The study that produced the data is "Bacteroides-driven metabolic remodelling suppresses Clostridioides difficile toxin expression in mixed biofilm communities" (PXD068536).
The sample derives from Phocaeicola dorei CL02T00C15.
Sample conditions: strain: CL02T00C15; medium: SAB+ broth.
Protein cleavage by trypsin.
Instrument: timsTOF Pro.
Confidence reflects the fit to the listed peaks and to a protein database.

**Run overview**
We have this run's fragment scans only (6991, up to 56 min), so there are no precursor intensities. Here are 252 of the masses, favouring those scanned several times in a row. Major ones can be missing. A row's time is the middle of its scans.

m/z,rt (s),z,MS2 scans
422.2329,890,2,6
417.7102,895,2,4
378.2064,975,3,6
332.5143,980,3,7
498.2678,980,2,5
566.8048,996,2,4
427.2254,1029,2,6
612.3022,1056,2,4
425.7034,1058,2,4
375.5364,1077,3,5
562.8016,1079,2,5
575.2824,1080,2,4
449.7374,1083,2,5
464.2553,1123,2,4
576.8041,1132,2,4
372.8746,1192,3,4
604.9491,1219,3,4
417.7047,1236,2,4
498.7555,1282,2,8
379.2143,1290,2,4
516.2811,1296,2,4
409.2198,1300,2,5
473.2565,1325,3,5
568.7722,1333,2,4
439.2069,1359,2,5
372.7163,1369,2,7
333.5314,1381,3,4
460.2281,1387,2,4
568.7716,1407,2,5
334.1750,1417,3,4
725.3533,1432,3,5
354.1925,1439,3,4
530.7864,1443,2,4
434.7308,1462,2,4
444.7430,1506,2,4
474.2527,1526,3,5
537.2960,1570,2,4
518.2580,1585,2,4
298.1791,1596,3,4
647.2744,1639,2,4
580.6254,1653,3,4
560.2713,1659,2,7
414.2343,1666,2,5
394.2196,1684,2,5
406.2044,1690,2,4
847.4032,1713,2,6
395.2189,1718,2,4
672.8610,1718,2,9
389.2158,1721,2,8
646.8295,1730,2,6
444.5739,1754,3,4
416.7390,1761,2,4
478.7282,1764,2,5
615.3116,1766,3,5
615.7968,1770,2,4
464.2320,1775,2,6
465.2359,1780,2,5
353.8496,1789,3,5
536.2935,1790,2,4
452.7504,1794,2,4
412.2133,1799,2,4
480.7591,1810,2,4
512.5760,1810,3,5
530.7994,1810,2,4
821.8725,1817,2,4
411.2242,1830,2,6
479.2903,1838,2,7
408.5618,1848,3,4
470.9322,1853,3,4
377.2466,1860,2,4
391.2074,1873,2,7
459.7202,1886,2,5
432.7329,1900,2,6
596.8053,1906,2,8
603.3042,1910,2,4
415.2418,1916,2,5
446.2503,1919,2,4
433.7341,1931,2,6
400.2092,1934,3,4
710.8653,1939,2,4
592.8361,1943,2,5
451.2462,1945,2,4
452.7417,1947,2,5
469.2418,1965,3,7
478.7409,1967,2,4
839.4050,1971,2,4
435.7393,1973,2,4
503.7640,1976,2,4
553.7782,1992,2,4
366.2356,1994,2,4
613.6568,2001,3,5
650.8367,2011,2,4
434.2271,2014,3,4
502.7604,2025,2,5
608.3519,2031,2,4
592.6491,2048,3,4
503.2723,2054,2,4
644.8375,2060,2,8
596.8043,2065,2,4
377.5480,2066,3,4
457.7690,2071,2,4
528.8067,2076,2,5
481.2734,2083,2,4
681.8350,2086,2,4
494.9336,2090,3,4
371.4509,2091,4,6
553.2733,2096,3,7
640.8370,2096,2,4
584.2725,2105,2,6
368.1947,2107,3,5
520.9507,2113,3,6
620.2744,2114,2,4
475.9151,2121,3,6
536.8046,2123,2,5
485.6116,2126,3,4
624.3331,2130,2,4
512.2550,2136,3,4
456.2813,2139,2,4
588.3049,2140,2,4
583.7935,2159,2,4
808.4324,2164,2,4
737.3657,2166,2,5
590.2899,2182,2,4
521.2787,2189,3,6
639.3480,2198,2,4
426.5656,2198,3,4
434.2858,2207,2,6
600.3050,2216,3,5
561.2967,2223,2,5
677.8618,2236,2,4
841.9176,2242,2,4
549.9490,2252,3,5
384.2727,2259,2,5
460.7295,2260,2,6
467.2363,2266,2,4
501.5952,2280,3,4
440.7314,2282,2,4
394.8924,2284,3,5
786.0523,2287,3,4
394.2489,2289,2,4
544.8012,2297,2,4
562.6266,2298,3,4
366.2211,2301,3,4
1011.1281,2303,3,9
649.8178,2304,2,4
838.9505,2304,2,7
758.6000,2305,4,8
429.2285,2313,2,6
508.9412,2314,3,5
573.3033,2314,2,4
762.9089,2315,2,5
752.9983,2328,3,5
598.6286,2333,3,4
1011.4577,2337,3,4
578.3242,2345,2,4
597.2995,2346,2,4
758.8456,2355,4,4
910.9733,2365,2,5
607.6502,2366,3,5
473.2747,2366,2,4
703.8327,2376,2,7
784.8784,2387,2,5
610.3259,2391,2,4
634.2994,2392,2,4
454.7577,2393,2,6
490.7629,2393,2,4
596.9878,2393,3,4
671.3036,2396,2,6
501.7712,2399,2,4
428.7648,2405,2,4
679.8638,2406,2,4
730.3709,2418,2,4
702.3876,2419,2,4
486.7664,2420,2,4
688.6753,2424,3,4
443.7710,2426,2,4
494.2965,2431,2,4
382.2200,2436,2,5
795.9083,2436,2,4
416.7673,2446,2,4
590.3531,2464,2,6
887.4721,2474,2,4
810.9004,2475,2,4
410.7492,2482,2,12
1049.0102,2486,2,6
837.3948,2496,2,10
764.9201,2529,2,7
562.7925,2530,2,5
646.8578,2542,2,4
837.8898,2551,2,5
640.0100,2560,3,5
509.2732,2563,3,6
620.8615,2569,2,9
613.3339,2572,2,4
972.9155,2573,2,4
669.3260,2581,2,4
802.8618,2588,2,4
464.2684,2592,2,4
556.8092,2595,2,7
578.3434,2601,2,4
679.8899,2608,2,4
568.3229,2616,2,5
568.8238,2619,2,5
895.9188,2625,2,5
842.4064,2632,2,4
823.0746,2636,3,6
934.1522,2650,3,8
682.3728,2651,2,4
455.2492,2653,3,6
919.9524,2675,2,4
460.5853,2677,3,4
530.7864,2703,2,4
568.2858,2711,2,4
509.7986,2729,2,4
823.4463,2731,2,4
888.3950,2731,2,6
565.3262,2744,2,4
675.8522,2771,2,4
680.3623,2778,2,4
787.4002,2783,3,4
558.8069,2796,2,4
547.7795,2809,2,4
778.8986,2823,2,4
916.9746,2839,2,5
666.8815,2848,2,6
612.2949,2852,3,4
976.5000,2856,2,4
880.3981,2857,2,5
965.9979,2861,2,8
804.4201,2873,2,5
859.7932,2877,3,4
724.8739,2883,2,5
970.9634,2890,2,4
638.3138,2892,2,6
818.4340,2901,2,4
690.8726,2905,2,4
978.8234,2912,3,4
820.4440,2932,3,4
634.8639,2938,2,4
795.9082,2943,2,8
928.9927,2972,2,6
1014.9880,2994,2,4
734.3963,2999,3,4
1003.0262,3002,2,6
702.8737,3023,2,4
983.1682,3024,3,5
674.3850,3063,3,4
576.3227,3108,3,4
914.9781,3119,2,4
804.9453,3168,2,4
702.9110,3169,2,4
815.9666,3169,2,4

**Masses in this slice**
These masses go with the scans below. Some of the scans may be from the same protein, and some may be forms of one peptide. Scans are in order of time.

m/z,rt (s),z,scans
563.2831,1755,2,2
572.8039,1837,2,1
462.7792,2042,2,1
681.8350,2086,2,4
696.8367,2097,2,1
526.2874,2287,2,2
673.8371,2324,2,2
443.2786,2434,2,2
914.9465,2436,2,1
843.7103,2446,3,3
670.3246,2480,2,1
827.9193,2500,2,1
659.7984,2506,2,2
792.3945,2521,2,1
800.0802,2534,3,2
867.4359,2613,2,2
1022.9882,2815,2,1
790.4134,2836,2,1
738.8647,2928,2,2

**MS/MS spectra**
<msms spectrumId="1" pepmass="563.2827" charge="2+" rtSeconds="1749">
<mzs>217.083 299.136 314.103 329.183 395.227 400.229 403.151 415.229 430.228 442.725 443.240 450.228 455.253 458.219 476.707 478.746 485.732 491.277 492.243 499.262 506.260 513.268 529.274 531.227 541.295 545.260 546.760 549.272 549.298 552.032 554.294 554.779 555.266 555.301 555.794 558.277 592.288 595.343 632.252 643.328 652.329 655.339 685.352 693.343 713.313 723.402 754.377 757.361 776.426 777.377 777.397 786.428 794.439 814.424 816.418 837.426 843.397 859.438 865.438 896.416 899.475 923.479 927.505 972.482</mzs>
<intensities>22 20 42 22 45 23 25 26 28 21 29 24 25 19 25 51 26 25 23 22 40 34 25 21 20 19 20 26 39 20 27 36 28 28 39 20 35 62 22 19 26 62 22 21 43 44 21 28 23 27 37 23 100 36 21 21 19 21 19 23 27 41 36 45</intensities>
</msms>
Ranking:
1. DSEAQTVFTK (fairly high)
Protein: Membrane protein (CE91St7_03470, A0A076J024)
Fragment matches: int QTV at 329.183, y3 at 395.227, b4 at 403.151, y5 at 595.343, b6 at 632.252, b7-H2O at 713.313, y6 at 723.402, y7-H2O at 776.426, y7 at 794.439, y8 at 923.479

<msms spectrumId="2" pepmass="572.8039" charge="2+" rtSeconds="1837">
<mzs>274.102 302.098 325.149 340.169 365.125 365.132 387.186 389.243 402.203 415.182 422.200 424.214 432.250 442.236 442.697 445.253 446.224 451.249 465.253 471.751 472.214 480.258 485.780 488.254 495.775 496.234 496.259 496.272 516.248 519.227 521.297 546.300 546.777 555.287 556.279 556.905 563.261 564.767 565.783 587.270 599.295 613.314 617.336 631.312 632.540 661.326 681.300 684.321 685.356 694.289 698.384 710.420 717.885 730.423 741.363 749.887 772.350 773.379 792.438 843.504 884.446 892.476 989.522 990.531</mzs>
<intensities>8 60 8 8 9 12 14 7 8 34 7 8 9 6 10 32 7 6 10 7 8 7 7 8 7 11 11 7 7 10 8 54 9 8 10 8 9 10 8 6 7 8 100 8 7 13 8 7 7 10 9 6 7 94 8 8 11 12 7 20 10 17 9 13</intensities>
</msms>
Ranking:
1. DGEIIATGVNR (high)
Protein: Nucleoside deaminase (KSU80_14215, A0AB35C949)
Fragment matches: a3 at 274.102, b3 at 302.098, a4 at 387.186, b4 at 415.182, y4 at 445.253, y5 at 546.300, y6 at 617.336, y7 at 730.423, y8 at 843.504

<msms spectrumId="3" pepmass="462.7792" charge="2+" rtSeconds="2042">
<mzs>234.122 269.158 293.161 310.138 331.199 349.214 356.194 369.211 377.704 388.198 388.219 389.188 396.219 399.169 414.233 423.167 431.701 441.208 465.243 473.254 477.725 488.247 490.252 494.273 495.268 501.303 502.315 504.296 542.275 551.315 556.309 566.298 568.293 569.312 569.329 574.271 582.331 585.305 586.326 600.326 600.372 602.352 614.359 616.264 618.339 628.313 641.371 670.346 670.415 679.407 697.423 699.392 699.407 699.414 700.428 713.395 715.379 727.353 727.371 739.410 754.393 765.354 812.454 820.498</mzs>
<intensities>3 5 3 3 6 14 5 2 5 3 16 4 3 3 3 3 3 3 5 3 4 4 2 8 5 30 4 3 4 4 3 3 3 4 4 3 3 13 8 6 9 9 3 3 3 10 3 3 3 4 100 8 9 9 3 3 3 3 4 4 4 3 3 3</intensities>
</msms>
Ranking:
1. NIPVIGPSK (high)
Protein: Phosphoribosylamine--glycine ligase (purD, A0A858XTI4)
Fragment matches: y3 at 331.199, y7(2+) at 349.214, y4 at 388.219, y5 at 501.303, int PVIGPS at 551.315, y6 at 600.372, y7 at 697.423

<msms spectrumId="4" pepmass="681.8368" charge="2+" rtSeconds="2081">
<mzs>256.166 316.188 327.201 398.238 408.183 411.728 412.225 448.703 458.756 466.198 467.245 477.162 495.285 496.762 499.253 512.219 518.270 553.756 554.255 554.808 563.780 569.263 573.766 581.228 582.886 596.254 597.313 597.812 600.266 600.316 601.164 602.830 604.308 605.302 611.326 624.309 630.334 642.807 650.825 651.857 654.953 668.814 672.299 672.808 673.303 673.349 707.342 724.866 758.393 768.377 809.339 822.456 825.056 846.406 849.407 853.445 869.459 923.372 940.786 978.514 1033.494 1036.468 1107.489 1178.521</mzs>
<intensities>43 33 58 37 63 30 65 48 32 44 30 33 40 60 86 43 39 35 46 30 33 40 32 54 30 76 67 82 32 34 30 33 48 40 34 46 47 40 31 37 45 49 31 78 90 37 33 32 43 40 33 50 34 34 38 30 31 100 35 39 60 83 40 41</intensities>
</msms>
Ranking:
1. AIAALNEVDM(+15.99)DGK (high)
Protein: RNA-binding protein (FSA04_17790, A0A5C6KDW7)
Fragment matches: b3 at 256.166, b4 at 327.201, y4 at 466.198, y10(2+) at 554.255, y5 at 581.228, y7 at 809.339, y8 at 923.372, y9 at 1036.468, y10 at 1107.489, y11 at 1178.521

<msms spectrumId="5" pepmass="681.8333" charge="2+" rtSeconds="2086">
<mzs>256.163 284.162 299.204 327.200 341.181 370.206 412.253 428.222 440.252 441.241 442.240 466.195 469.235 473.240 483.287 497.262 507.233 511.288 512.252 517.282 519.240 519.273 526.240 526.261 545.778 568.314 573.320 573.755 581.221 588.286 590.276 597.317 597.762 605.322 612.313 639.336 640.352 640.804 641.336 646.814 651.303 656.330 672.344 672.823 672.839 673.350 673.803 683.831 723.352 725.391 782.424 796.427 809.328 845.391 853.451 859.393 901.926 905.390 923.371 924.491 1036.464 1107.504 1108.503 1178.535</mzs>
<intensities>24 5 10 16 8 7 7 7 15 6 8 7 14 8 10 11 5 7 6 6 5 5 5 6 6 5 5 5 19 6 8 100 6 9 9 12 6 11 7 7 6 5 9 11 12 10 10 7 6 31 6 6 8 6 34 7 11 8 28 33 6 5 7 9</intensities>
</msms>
The same precursor as scan 4 and at about the same time. Shared peaks include that scan's b4, y4, y5, y7, y8, y9, y10 and y11.
Ranking:
1. AIAALNEVDM(+15.99)DGK (high)
Protein: RNA-binding protein (FSA04_17790, A0A5C6KDW7)
Fragment matches: b3 at 256.163, b4 at 327.200, y4 at 466.195, y5 at 581.221, precursor-H2O(2+) at 672.823, y7 at 809.328, y8 at 923.371, y9 at 1036.464, y10 at 1107.504, y11 at 1178.535

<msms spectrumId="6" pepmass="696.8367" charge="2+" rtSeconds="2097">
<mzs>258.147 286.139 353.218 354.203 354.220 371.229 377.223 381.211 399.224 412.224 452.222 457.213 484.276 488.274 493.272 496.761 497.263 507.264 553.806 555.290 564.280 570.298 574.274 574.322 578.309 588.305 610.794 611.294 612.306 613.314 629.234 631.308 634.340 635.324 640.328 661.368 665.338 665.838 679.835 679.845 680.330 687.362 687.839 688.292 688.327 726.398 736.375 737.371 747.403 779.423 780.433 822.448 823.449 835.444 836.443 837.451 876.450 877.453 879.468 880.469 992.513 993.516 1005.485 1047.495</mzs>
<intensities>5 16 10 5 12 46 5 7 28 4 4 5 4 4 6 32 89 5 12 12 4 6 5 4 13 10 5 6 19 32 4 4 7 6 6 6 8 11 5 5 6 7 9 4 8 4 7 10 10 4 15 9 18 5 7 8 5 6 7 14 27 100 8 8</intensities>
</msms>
Ranking:
1. TATNEEIQEMVK (fairly high)
Protein: Peptidyl-prolyl cis-trans isomerase (FSA04_00340, A0A5C6LL87)
Fragment matches: y3 at 377.223, y10(2+) at 610.794, y10(2+) iso1 at 611.294, b6-NH3 at 629.234, precursor-H2O(2+) at 687.839, precursor-NH3(2+) at 688.327, y6 at 747.403, y7 at 876.450, y8 at 1005.485

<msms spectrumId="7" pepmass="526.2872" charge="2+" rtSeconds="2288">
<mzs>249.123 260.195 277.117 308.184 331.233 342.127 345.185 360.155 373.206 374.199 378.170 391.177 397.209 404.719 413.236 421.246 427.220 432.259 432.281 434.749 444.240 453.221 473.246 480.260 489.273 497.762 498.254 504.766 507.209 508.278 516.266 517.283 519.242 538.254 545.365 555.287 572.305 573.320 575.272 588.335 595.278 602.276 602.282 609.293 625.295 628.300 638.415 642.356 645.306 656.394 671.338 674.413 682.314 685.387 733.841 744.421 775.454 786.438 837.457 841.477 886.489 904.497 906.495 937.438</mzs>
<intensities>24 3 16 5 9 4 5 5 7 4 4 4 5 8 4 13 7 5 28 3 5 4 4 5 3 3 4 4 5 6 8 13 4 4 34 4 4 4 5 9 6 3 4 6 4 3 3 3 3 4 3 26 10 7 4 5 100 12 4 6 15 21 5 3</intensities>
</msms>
Ranking:
1. FETEITALK (high)
Protein: Peptidyl-prolyl cis-trans isomerase (FSA04_00340, A0A5C6LL87)
Fragment matches: a2 at 249.123, y2 at 260.195, b2 at 277.117, y3 at 331.233, b3-H2O at 360.155, y4 at 432.281, y8-NH3(2+) at 444.240, b4 at 507.209, precursor-H2O(2+) at 517.283, y5 at 545.365, b5-H2O at 602.282, y6-H2O at 656.394, y6 at 674.413, y7 at 775.454, y8-H2O at 886.489, y8 at 904.497

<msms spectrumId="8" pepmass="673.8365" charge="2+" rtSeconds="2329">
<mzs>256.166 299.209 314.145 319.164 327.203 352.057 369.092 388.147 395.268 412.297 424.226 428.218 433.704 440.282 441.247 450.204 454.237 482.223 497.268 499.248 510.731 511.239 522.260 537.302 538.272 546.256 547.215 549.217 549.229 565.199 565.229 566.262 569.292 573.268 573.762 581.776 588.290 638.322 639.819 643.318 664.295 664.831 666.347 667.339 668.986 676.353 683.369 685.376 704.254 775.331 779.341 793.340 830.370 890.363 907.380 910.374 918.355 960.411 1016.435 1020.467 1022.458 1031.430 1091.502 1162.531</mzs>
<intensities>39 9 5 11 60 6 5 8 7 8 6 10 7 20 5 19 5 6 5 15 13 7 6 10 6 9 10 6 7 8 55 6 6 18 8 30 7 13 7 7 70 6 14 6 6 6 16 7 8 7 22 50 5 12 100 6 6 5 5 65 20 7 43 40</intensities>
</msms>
Compared with scan 5, this peptide measures about 15.99 Da lighter. The peaks in common include scan 5's b3 and b4. Moved by the same mass: that scan's y4 to 450.204, y5 to 565.229, y7 to 793.340, y8 to 907.380, y9 to 1020.467.
Ranking:
1. AIAALNEVDMDGK (high)
Protein: RNA-binding protein (FSA04_17790, A0A5C6KDW7)
Fragment matches: b3 at 256.166, a4 at 299.209, y3 at 319.164, b4 at 327.203, b5 at 440.282, y4 at 450.204, y9(2+) at 510.731, b6-NH3 at 537.302, y10(2+) at 546.256, y5-H2O at 547.215, y5 at 565.229, y11-NH3(2+) at 573.268, y11(2+) at 581.776, y12(2+) at 638.322, y6 at 664.295, precursor-H2O(2+) at 664.831, b7-NH3 at 666.347, b7 at 683.369, y7-H2O at 775.331, y7 at 793.340, y8-NH3 at 890.363, y8 at 907.380, y9 at 1020.467, y10 at 1091.502, y11 at 1162.531

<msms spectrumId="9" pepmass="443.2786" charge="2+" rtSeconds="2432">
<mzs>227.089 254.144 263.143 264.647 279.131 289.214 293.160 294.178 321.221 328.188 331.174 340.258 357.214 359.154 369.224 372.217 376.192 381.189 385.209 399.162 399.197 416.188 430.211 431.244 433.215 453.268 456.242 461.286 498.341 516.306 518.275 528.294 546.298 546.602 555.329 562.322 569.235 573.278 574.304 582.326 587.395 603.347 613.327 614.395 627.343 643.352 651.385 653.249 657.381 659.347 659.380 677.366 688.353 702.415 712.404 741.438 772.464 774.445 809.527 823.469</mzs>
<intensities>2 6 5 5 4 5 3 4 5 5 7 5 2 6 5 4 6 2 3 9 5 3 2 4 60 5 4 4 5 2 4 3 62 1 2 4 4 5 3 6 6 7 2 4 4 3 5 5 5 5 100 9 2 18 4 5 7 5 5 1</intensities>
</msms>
Ranking:
1. LLLLGSGGR (high)
Protein: Phosphoribosylamine--glycine ligase (purD, A0A858XTI4)
Fragment matches: y6-H2O(2+) at 264.647, b3 at 340.258, y4 at 376.192, y5-NH3 at 416.188, y5 at 433.215, y6 at 546.298, y7 at 659.380, y8 at 772.464

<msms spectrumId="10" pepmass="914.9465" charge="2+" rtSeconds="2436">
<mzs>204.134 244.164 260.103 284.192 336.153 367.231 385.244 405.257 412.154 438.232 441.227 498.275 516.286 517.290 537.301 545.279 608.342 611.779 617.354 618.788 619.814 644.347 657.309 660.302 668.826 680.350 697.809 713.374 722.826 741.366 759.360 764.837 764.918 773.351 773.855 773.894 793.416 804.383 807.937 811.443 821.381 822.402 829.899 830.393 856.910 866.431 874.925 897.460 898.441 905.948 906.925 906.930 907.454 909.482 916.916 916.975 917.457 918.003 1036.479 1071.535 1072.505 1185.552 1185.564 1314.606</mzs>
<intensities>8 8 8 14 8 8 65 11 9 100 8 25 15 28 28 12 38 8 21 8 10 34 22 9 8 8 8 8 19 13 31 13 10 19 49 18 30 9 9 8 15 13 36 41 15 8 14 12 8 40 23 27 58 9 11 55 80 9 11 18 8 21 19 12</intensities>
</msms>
Ranking:
1. VALTMQDYNNAAVYAGK (high)
Protein: Membrane protein (CE91St7_03470, A0A076J024)
Fragment matches: y2 at 204.134, int MQ at 260.103, b3 at 284.192, b4-H2O at 367.231, b4 at 385.244, y4 at 438.232, b5-H2O at 498.275, b5 at 516.286, y5 at 537.301, y6 at 608.342, b6 at 644.347, y12(2+) at 657.309, y13(2+) at 722.826, b7-H2O at 741.366, b7 at 759.360, y14-NH3(2+) at 764.837, y14(2+) at 773.351, y8 at 793.416, y15-NH3(2+) at 821.381, y15(2+) at 829.899, y15(2+) iso1 at 830.393, y16-NH3(2+) at 856.910, precursor-H2O(2+) at 905.948, y9 at 907.454, b9 at 1036.479, y11 at 1185.552

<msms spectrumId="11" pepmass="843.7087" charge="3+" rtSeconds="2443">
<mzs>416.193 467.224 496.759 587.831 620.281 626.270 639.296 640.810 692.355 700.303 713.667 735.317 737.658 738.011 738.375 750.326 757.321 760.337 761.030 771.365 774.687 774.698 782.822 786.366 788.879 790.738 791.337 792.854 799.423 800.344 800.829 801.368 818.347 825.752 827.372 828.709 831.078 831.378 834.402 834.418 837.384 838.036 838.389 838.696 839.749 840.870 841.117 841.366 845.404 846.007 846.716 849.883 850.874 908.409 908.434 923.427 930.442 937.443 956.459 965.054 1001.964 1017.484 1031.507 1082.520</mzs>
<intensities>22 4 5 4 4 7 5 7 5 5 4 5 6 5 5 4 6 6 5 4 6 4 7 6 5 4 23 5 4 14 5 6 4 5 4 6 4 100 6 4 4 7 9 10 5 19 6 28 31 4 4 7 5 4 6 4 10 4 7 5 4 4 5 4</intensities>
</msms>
Ranking:
1. ATAYHNLSDYDFNSVPNAENMR (fairly high)
Protein: 6,7-dimethyl-8-ribityllumazine synthase (ribH, A0A5C6LJ15)
Fragment matches: y7(2+) at 416.193, y5 at 620.281, b11(2+) at 626.270, b7 at 771.365, b14-H2O(2+) at 791.337, b14(2+) at 800.344, y7 at 831.378, precursor-NH3(3+) at 838.036, b15-H2O(2+) at 840.870, b15-NH3(2+) at 841.366, b15(2+) at 849.883, y8 at 930.442, y9 at 1017.484

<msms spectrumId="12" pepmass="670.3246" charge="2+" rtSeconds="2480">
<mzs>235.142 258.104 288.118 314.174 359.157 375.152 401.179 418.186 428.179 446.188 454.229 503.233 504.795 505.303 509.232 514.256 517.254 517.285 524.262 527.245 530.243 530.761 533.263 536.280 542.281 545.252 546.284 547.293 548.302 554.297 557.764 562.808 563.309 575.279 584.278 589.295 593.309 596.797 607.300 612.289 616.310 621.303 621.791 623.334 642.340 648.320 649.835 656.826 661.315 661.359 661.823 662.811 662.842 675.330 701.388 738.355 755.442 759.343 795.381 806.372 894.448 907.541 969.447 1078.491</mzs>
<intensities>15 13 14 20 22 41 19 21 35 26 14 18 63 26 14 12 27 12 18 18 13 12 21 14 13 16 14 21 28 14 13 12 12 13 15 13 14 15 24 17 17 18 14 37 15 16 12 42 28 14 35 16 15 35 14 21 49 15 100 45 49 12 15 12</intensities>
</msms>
Ranking:
1. STADAVGDVAFMR (high)
Protein: Membrane protein (CE91St7_03470, A0A076J024)
Fragment matches: int TAD at 288.118, int TADA at 359.157, b4 at 375.152, b5-H2O at 428.179, b5 at 446.188, y4 at 524.262, b6-H2O at 527.245, b6 at 545.252, b7-H2O at 584.278, y5 at 623.334, precursor-H2O(2+) at 661.315, y6 at 738.355, y7 at 795.381, y8 at 894.448

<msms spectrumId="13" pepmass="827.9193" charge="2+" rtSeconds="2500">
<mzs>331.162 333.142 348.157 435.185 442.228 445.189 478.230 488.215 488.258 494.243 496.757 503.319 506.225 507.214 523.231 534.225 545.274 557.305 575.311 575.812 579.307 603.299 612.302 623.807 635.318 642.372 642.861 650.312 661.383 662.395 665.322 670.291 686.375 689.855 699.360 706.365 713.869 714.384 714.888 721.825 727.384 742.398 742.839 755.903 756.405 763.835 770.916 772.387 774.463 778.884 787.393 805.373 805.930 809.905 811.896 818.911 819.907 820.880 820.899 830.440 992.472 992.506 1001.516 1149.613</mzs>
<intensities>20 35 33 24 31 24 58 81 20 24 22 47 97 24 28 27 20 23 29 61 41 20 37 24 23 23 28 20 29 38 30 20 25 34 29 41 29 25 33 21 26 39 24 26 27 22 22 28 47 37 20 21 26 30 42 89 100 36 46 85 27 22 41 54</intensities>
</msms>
Ranking:
1. FEAGTPDYIGTTALAK (fairly high)
Protein: Probable cysteine desulfurase (sufS, A0A858XHK7)
Fragment matches: int GTTA at 331.162, b3 at 348.157, a5 at 478.230, b5-H2O at 488.215, y5 at 503.319, b5 at 506.225, y11(2+) at 575.311, y7 at 661.383, y14(2+) at 689.855, y8 at 774.463, precursor-H2O(2+) at 818.911, y11 at 1149.613

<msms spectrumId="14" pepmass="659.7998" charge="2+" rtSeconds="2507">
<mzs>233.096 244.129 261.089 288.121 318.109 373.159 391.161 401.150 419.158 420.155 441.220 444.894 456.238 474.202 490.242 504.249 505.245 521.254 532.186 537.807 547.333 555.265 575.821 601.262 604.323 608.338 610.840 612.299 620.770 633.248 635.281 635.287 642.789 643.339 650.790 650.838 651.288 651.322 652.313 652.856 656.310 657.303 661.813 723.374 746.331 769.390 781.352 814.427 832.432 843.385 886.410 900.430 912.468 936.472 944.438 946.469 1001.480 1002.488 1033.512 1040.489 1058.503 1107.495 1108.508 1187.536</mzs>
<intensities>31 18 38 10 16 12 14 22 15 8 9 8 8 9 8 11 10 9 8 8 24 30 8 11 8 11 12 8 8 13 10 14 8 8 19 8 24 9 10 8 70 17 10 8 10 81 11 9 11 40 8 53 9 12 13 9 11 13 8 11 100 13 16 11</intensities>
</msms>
Ranking:
1. MEGTMLTNYMK (high)
Protein: DUF3836 domain-containing protein (FSA04_02825, A0A5C6K1L8)
Fragment matches: a2 at 233.096, b2 at 261.089, int EGT at 288.121, b3 at 318.109, a4 at 391.161, b4-H2O at 401.150, b4 at 419.158, y3 at 441.220, b5-H2O at 532.186, y4 at 555.265, precursor-H2O(2+) at 650.790, precursor-NH3(2+) at 651.288, y5 at 656.310, b7-H2O at 746.331, y6 at 769.390, y7 at 900.430, y8 at 1001.480, y8 iso1 at 1002.488, y9-H2O at 1040.489, y9 at 1058.503, y10 at 1187.536

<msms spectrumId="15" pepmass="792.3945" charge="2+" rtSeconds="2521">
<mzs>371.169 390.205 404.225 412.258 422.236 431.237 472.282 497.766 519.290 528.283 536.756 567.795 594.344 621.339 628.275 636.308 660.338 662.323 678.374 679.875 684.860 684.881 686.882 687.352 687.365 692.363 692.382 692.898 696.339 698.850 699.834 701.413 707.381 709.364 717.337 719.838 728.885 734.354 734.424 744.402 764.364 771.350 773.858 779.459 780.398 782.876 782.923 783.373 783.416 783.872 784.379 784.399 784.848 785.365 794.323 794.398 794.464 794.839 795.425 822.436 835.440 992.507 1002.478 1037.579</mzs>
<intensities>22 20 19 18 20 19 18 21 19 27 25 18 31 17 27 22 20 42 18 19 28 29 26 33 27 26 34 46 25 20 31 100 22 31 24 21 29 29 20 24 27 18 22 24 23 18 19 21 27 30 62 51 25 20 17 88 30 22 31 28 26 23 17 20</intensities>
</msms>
Ranking:
1. VGFENQSLSAFQTR (low)
Protein: Porin (RVH45_17815, A0AAE4LWS1), if the peptide is right
Fragment matches: y3 at 404.225, y6 at 709.364, y13-NH3(2+) at 734.354, precursor-H2O(2+) at 783.373, precursor-NH3(2+) at 783.872, y7 at 822.436

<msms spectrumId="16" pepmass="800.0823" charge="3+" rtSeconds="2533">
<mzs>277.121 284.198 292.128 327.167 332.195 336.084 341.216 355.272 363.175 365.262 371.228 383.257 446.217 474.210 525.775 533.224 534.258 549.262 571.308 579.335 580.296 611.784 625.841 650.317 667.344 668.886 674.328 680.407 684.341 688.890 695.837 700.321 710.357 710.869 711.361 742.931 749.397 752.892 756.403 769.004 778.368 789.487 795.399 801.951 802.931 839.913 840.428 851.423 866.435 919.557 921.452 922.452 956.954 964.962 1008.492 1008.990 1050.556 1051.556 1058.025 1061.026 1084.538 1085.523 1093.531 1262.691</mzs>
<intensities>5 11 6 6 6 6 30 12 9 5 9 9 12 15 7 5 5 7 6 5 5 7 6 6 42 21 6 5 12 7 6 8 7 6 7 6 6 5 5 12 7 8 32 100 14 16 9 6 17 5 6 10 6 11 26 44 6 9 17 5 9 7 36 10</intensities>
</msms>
Ranking:
1. VIAVSSYGANKEEALAQSFTNAK (high)
Protein: Phosphoribosylamine--glycine ligase (purD, A0A858XTI4)
Fragment matches: b3 at 284.198, int YGA at 292.128, y3 at 332.195, b4-H2O at 365.262, int IAVS at 371.228, y10(2+) at 525.775, y6-NH3 at 650.317, y6 at 667.344, b14(2+) at 710.357, y7-NH3 at 778.368, y7 at 795.399, y16(2+) at 839.913, y8 at 866.435, y17(2+) at 921.452, y18(2+) at 964.962, y19(2+) at 1008.492, y19(2+) iso1 at 1008.990, y10 at 1050.556, y20(2+) at 1058.025, y21-H2O(2+) at 1084.538, y21(2+) at 1093.531

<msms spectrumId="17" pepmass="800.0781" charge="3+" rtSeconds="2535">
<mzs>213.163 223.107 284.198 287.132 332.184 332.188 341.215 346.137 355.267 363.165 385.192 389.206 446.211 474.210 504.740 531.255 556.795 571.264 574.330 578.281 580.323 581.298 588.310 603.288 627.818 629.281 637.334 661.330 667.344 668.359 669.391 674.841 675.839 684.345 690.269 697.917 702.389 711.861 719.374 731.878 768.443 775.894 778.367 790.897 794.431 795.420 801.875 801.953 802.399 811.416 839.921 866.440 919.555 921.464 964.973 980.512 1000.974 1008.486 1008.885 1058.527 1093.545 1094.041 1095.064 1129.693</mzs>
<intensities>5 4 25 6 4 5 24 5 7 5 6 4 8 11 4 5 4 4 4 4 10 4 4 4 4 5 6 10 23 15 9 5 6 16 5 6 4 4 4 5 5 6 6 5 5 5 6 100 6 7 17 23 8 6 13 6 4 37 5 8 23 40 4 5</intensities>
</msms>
The same precursor as scan 16 and at about the same time. Recurring here: scan 16's y3, y6, y8, y16(2+), y17(2+), y18(2+), y19(2+) and y21(2+).
Ranking:
1. VIAVSSYGANKEEALAQSFTNAK (high)
Protein: Phosphoribosylamine--glycine ligase (purD, A0A858XTI4)
Fragment matches: b2 at 213.163, b3 at 284.198, y3 at 332.188, int QSF at 363.165, y7-H2O(2+) at 389.206, y11-H2O(2+) at 581.298, y6 at 667.344, b13(2+) at 674.841, b7-H2O at 702.389, y14(2+) at 775.894, y7-NH3 at 778.367, y15-H2O(2+) at 802.399, y15(2+) at 811.416, y16(2+) at 839.921, y8 at 866.440, y17(2+) at 921.464, y18(2+) at 964.973, y19(2+) at 1008.486, y21(2+) at 1093.545, y21(2+) iso1 at 1094.041

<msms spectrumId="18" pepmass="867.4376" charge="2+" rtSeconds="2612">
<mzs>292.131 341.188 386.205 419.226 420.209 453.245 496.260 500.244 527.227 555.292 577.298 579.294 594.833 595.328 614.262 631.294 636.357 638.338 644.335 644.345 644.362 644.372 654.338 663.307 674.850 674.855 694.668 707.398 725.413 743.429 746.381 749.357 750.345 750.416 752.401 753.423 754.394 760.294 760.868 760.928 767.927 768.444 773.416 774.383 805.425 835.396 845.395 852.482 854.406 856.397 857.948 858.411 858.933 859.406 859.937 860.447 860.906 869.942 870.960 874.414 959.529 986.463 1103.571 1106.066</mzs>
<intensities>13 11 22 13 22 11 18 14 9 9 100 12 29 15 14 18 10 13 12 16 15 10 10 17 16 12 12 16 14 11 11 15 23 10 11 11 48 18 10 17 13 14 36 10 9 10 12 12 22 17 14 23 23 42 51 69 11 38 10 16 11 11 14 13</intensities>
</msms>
Ranking:
1. GLNTGGMGSVSPVPFADK (fairly high)
Protein: Phosphoribosylamine--glycine ligase (purD, A0A858XTI4)
Fragment matches: b4 at 386.205, b6 at 500.244, y5 at 577.298, b7-NH3 at 614.262, b7 at 631.294, y7 at 773.416, b10-H2O at 856.397, precursor-H2O(2+) at 858.411, precursor-NH3(2+) at 858.933, y8 at 860.447, b10 at 874.414, y9 at 959.529, y11 at 1103.571

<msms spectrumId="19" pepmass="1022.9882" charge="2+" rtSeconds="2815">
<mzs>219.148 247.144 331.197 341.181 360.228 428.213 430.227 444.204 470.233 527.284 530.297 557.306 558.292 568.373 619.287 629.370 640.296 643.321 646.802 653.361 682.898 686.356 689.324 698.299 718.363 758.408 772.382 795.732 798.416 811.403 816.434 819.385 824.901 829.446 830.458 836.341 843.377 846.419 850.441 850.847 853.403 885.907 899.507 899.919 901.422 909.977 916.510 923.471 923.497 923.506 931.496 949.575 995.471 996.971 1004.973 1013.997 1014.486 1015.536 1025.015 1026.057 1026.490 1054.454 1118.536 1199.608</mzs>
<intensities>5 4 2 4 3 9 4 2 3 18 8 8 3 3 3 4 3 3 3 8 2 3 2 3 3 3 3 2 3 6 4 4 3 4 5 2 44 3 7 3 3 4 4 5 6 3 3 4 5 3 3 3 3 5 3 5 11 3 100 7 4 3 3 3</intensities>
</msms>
Ranking:
1. FVIPTAEAYGEYM(+15.99)PEGVR (fairly high)
Protein: Peptidyl-prolyl cis-trans isomerase (FSA04_00340, A0A5C6LL87)
Fragment matches: a2 at 219.148, b2 at 247.144, b3 at 360.228, y5 at 557.306, b6 at 629.370, b7 at 758.408, b8 at 829.446, y15(2+) at 843.377, y16(2+) at 899.919

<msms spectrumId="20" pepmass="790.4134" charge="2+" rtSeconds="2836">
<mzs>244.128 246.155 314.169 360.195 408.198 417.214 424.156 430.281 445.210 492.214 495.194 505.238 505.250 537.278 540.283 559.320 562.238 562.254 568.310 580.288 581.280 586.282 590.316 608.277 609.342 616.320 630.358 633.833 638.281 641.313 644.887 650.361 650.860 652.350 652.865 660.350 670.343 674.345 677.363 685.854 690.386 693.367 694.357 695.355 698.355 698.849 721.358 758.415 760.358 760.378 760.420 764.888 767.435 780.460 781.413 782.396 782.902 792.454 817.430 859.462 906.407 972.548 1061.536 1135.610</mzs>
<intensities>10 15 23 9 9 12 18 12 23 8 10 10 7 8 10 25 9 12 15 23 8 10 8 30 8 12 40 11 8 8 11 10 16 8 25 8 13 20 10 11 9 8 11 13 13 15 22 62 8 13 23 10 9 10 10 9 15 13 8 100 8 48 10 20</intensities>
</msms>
Ranking:
1. LAEMYLTQAEALAR (high)
Protein: Membrane protein (CE91St7_03470, A0A076J024)
Fragment matches: y2 at 246.155, b3 at 314.169, int MYL at 408.198, a4 at 417.214, int EMY at 424.156, y4 at 430.281, b4 at 445.210, int AEMY at 495.194, y5 at 559.320, y10(2+) at 568.310, b5 at 608.277, y6 at 630.358, y11(2+) at 633.833, a6 at 693.367, y12(2+) at 698.355, b6 at 721.358, y7 at 758.415, precursor-H2O(2+) at 781.413, y8 at 859.462, y9 at 972.548, y10 at 1135.610

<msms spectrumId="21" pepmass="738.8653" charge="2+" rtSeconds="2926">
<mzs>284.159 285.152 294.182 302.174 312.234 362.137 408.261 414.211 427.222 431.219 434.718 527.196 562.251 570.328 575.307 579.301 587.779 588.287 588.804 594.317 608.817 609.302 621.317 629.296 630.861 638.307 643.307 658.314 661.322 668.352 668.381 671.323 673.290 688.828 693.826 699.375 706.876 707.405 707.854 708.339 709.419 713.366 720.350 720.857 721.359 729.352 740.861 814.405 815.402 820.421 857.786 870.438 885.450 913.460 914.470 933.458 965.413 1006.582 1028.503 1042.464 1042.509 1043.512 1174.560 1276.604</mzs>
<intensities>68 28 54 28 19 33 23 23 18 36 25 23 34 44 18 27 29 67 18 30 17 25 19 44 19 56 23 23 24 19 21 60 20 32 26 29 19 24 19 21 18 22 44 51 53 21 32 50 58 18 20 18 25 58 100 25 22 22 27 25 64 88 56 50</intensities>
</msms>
Ranking: none found
Part of the spectrum fits: VTTMEVDEYLFK/2 at m/z 737.86, with y2 at 294.182, b5 at 562.251, y4 at 570.328, b6 at 661.322, y5 at 699.375, y7 at 913.460, y8 at 1042.509

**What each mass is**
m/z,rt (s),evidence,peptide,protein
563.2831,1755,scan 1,DSEAQTVFTK,Membrane protein (A0A076J024)
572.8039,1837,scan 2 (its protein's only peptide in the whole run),DGEIIATGVNR,Nucleoside deaminase (A0AB35C949) (rests on one peptide)
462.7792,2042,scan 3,NIPVIGPSK,purD
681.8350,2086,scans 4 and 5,AIAALNEVDM(+15.99)DGK,RNA-binding protein (A0A5C6KDW7)
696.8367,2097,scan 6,TATNEEIQEMVK,Peptidyl-prolyl cis-trans isomerase (A0A5C6LL87)
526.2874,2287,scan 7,FETEITALK,Peptidyl-prolyl cis-trans isomerase (A0A5C6LL87)
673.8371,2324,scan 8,AIAALNEVDMDGK,RNA-binding protein (A0A5C6KDW7)
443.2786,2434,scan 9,LLLLGSGGR,purD
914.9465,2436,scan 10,VALTMQDYNNAAVYAGK,Membrane protein (A0A076J024)
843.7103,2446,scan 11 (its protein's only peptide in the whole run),ATAYHNLSDYDFNSVPNAENMR,ribH (rests on one peptide)
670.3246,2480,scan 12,STADAVGDVAFMR,Membrane protein (A0A076J024)
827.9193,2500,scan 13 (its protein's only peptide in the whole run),FEAGTPDYIGTTALAK,sufS (rests on one peptide)
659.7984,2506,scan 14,MEGTMLTNYMK,DUF3836 domain-containing protein (A0A5C6K1L8)
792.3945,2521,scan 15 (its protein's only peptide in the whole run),VGFENQSLSAFQTR (uncertain),"Porin (A0AAE4LWS1), if the peptide is right (rests on one peptide)"
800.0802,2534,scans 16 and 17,VIAVSSYGANKEEALAQSFTNAK,purD
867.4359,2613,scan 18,GLNTGGMGSVSPVPFADK,purD
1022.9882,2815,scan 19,FVIPTAEAYGEYM(+15.99)PEGVR,Peptidyl-prolyl cis-trans isomerase (A0A5C6LL87)
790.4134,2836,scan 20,LAEMYLTQAEALAR,Membrane protein (A0A076J024)
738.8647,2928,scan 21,not assigned,-

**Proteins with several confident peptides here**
- Scans 1, 10, 12 and 20: 4 peptides of Membrane protein (CE91St7_03470, A0A076J024). These scans cover residues 237-253, 367-393 and 397-406 of its 496 residues.
- Scans 3, 9, 16, 17 and 18: 4 peptides of Phosphoribosylamine--glycine ligase (purD, A0A858XTI4). These scans cover residues 3-11, 90-98, 227-244 and 383-405 of its 422 residues.
- Scans 6, 7 and 19: 3 peptides of Peptidyl-prolyl cis-trans isomerase (FSA04_00340, A0A5C6LL87). These scans cover residues 45-53, 60-77 and 147-158 of its 192 residues.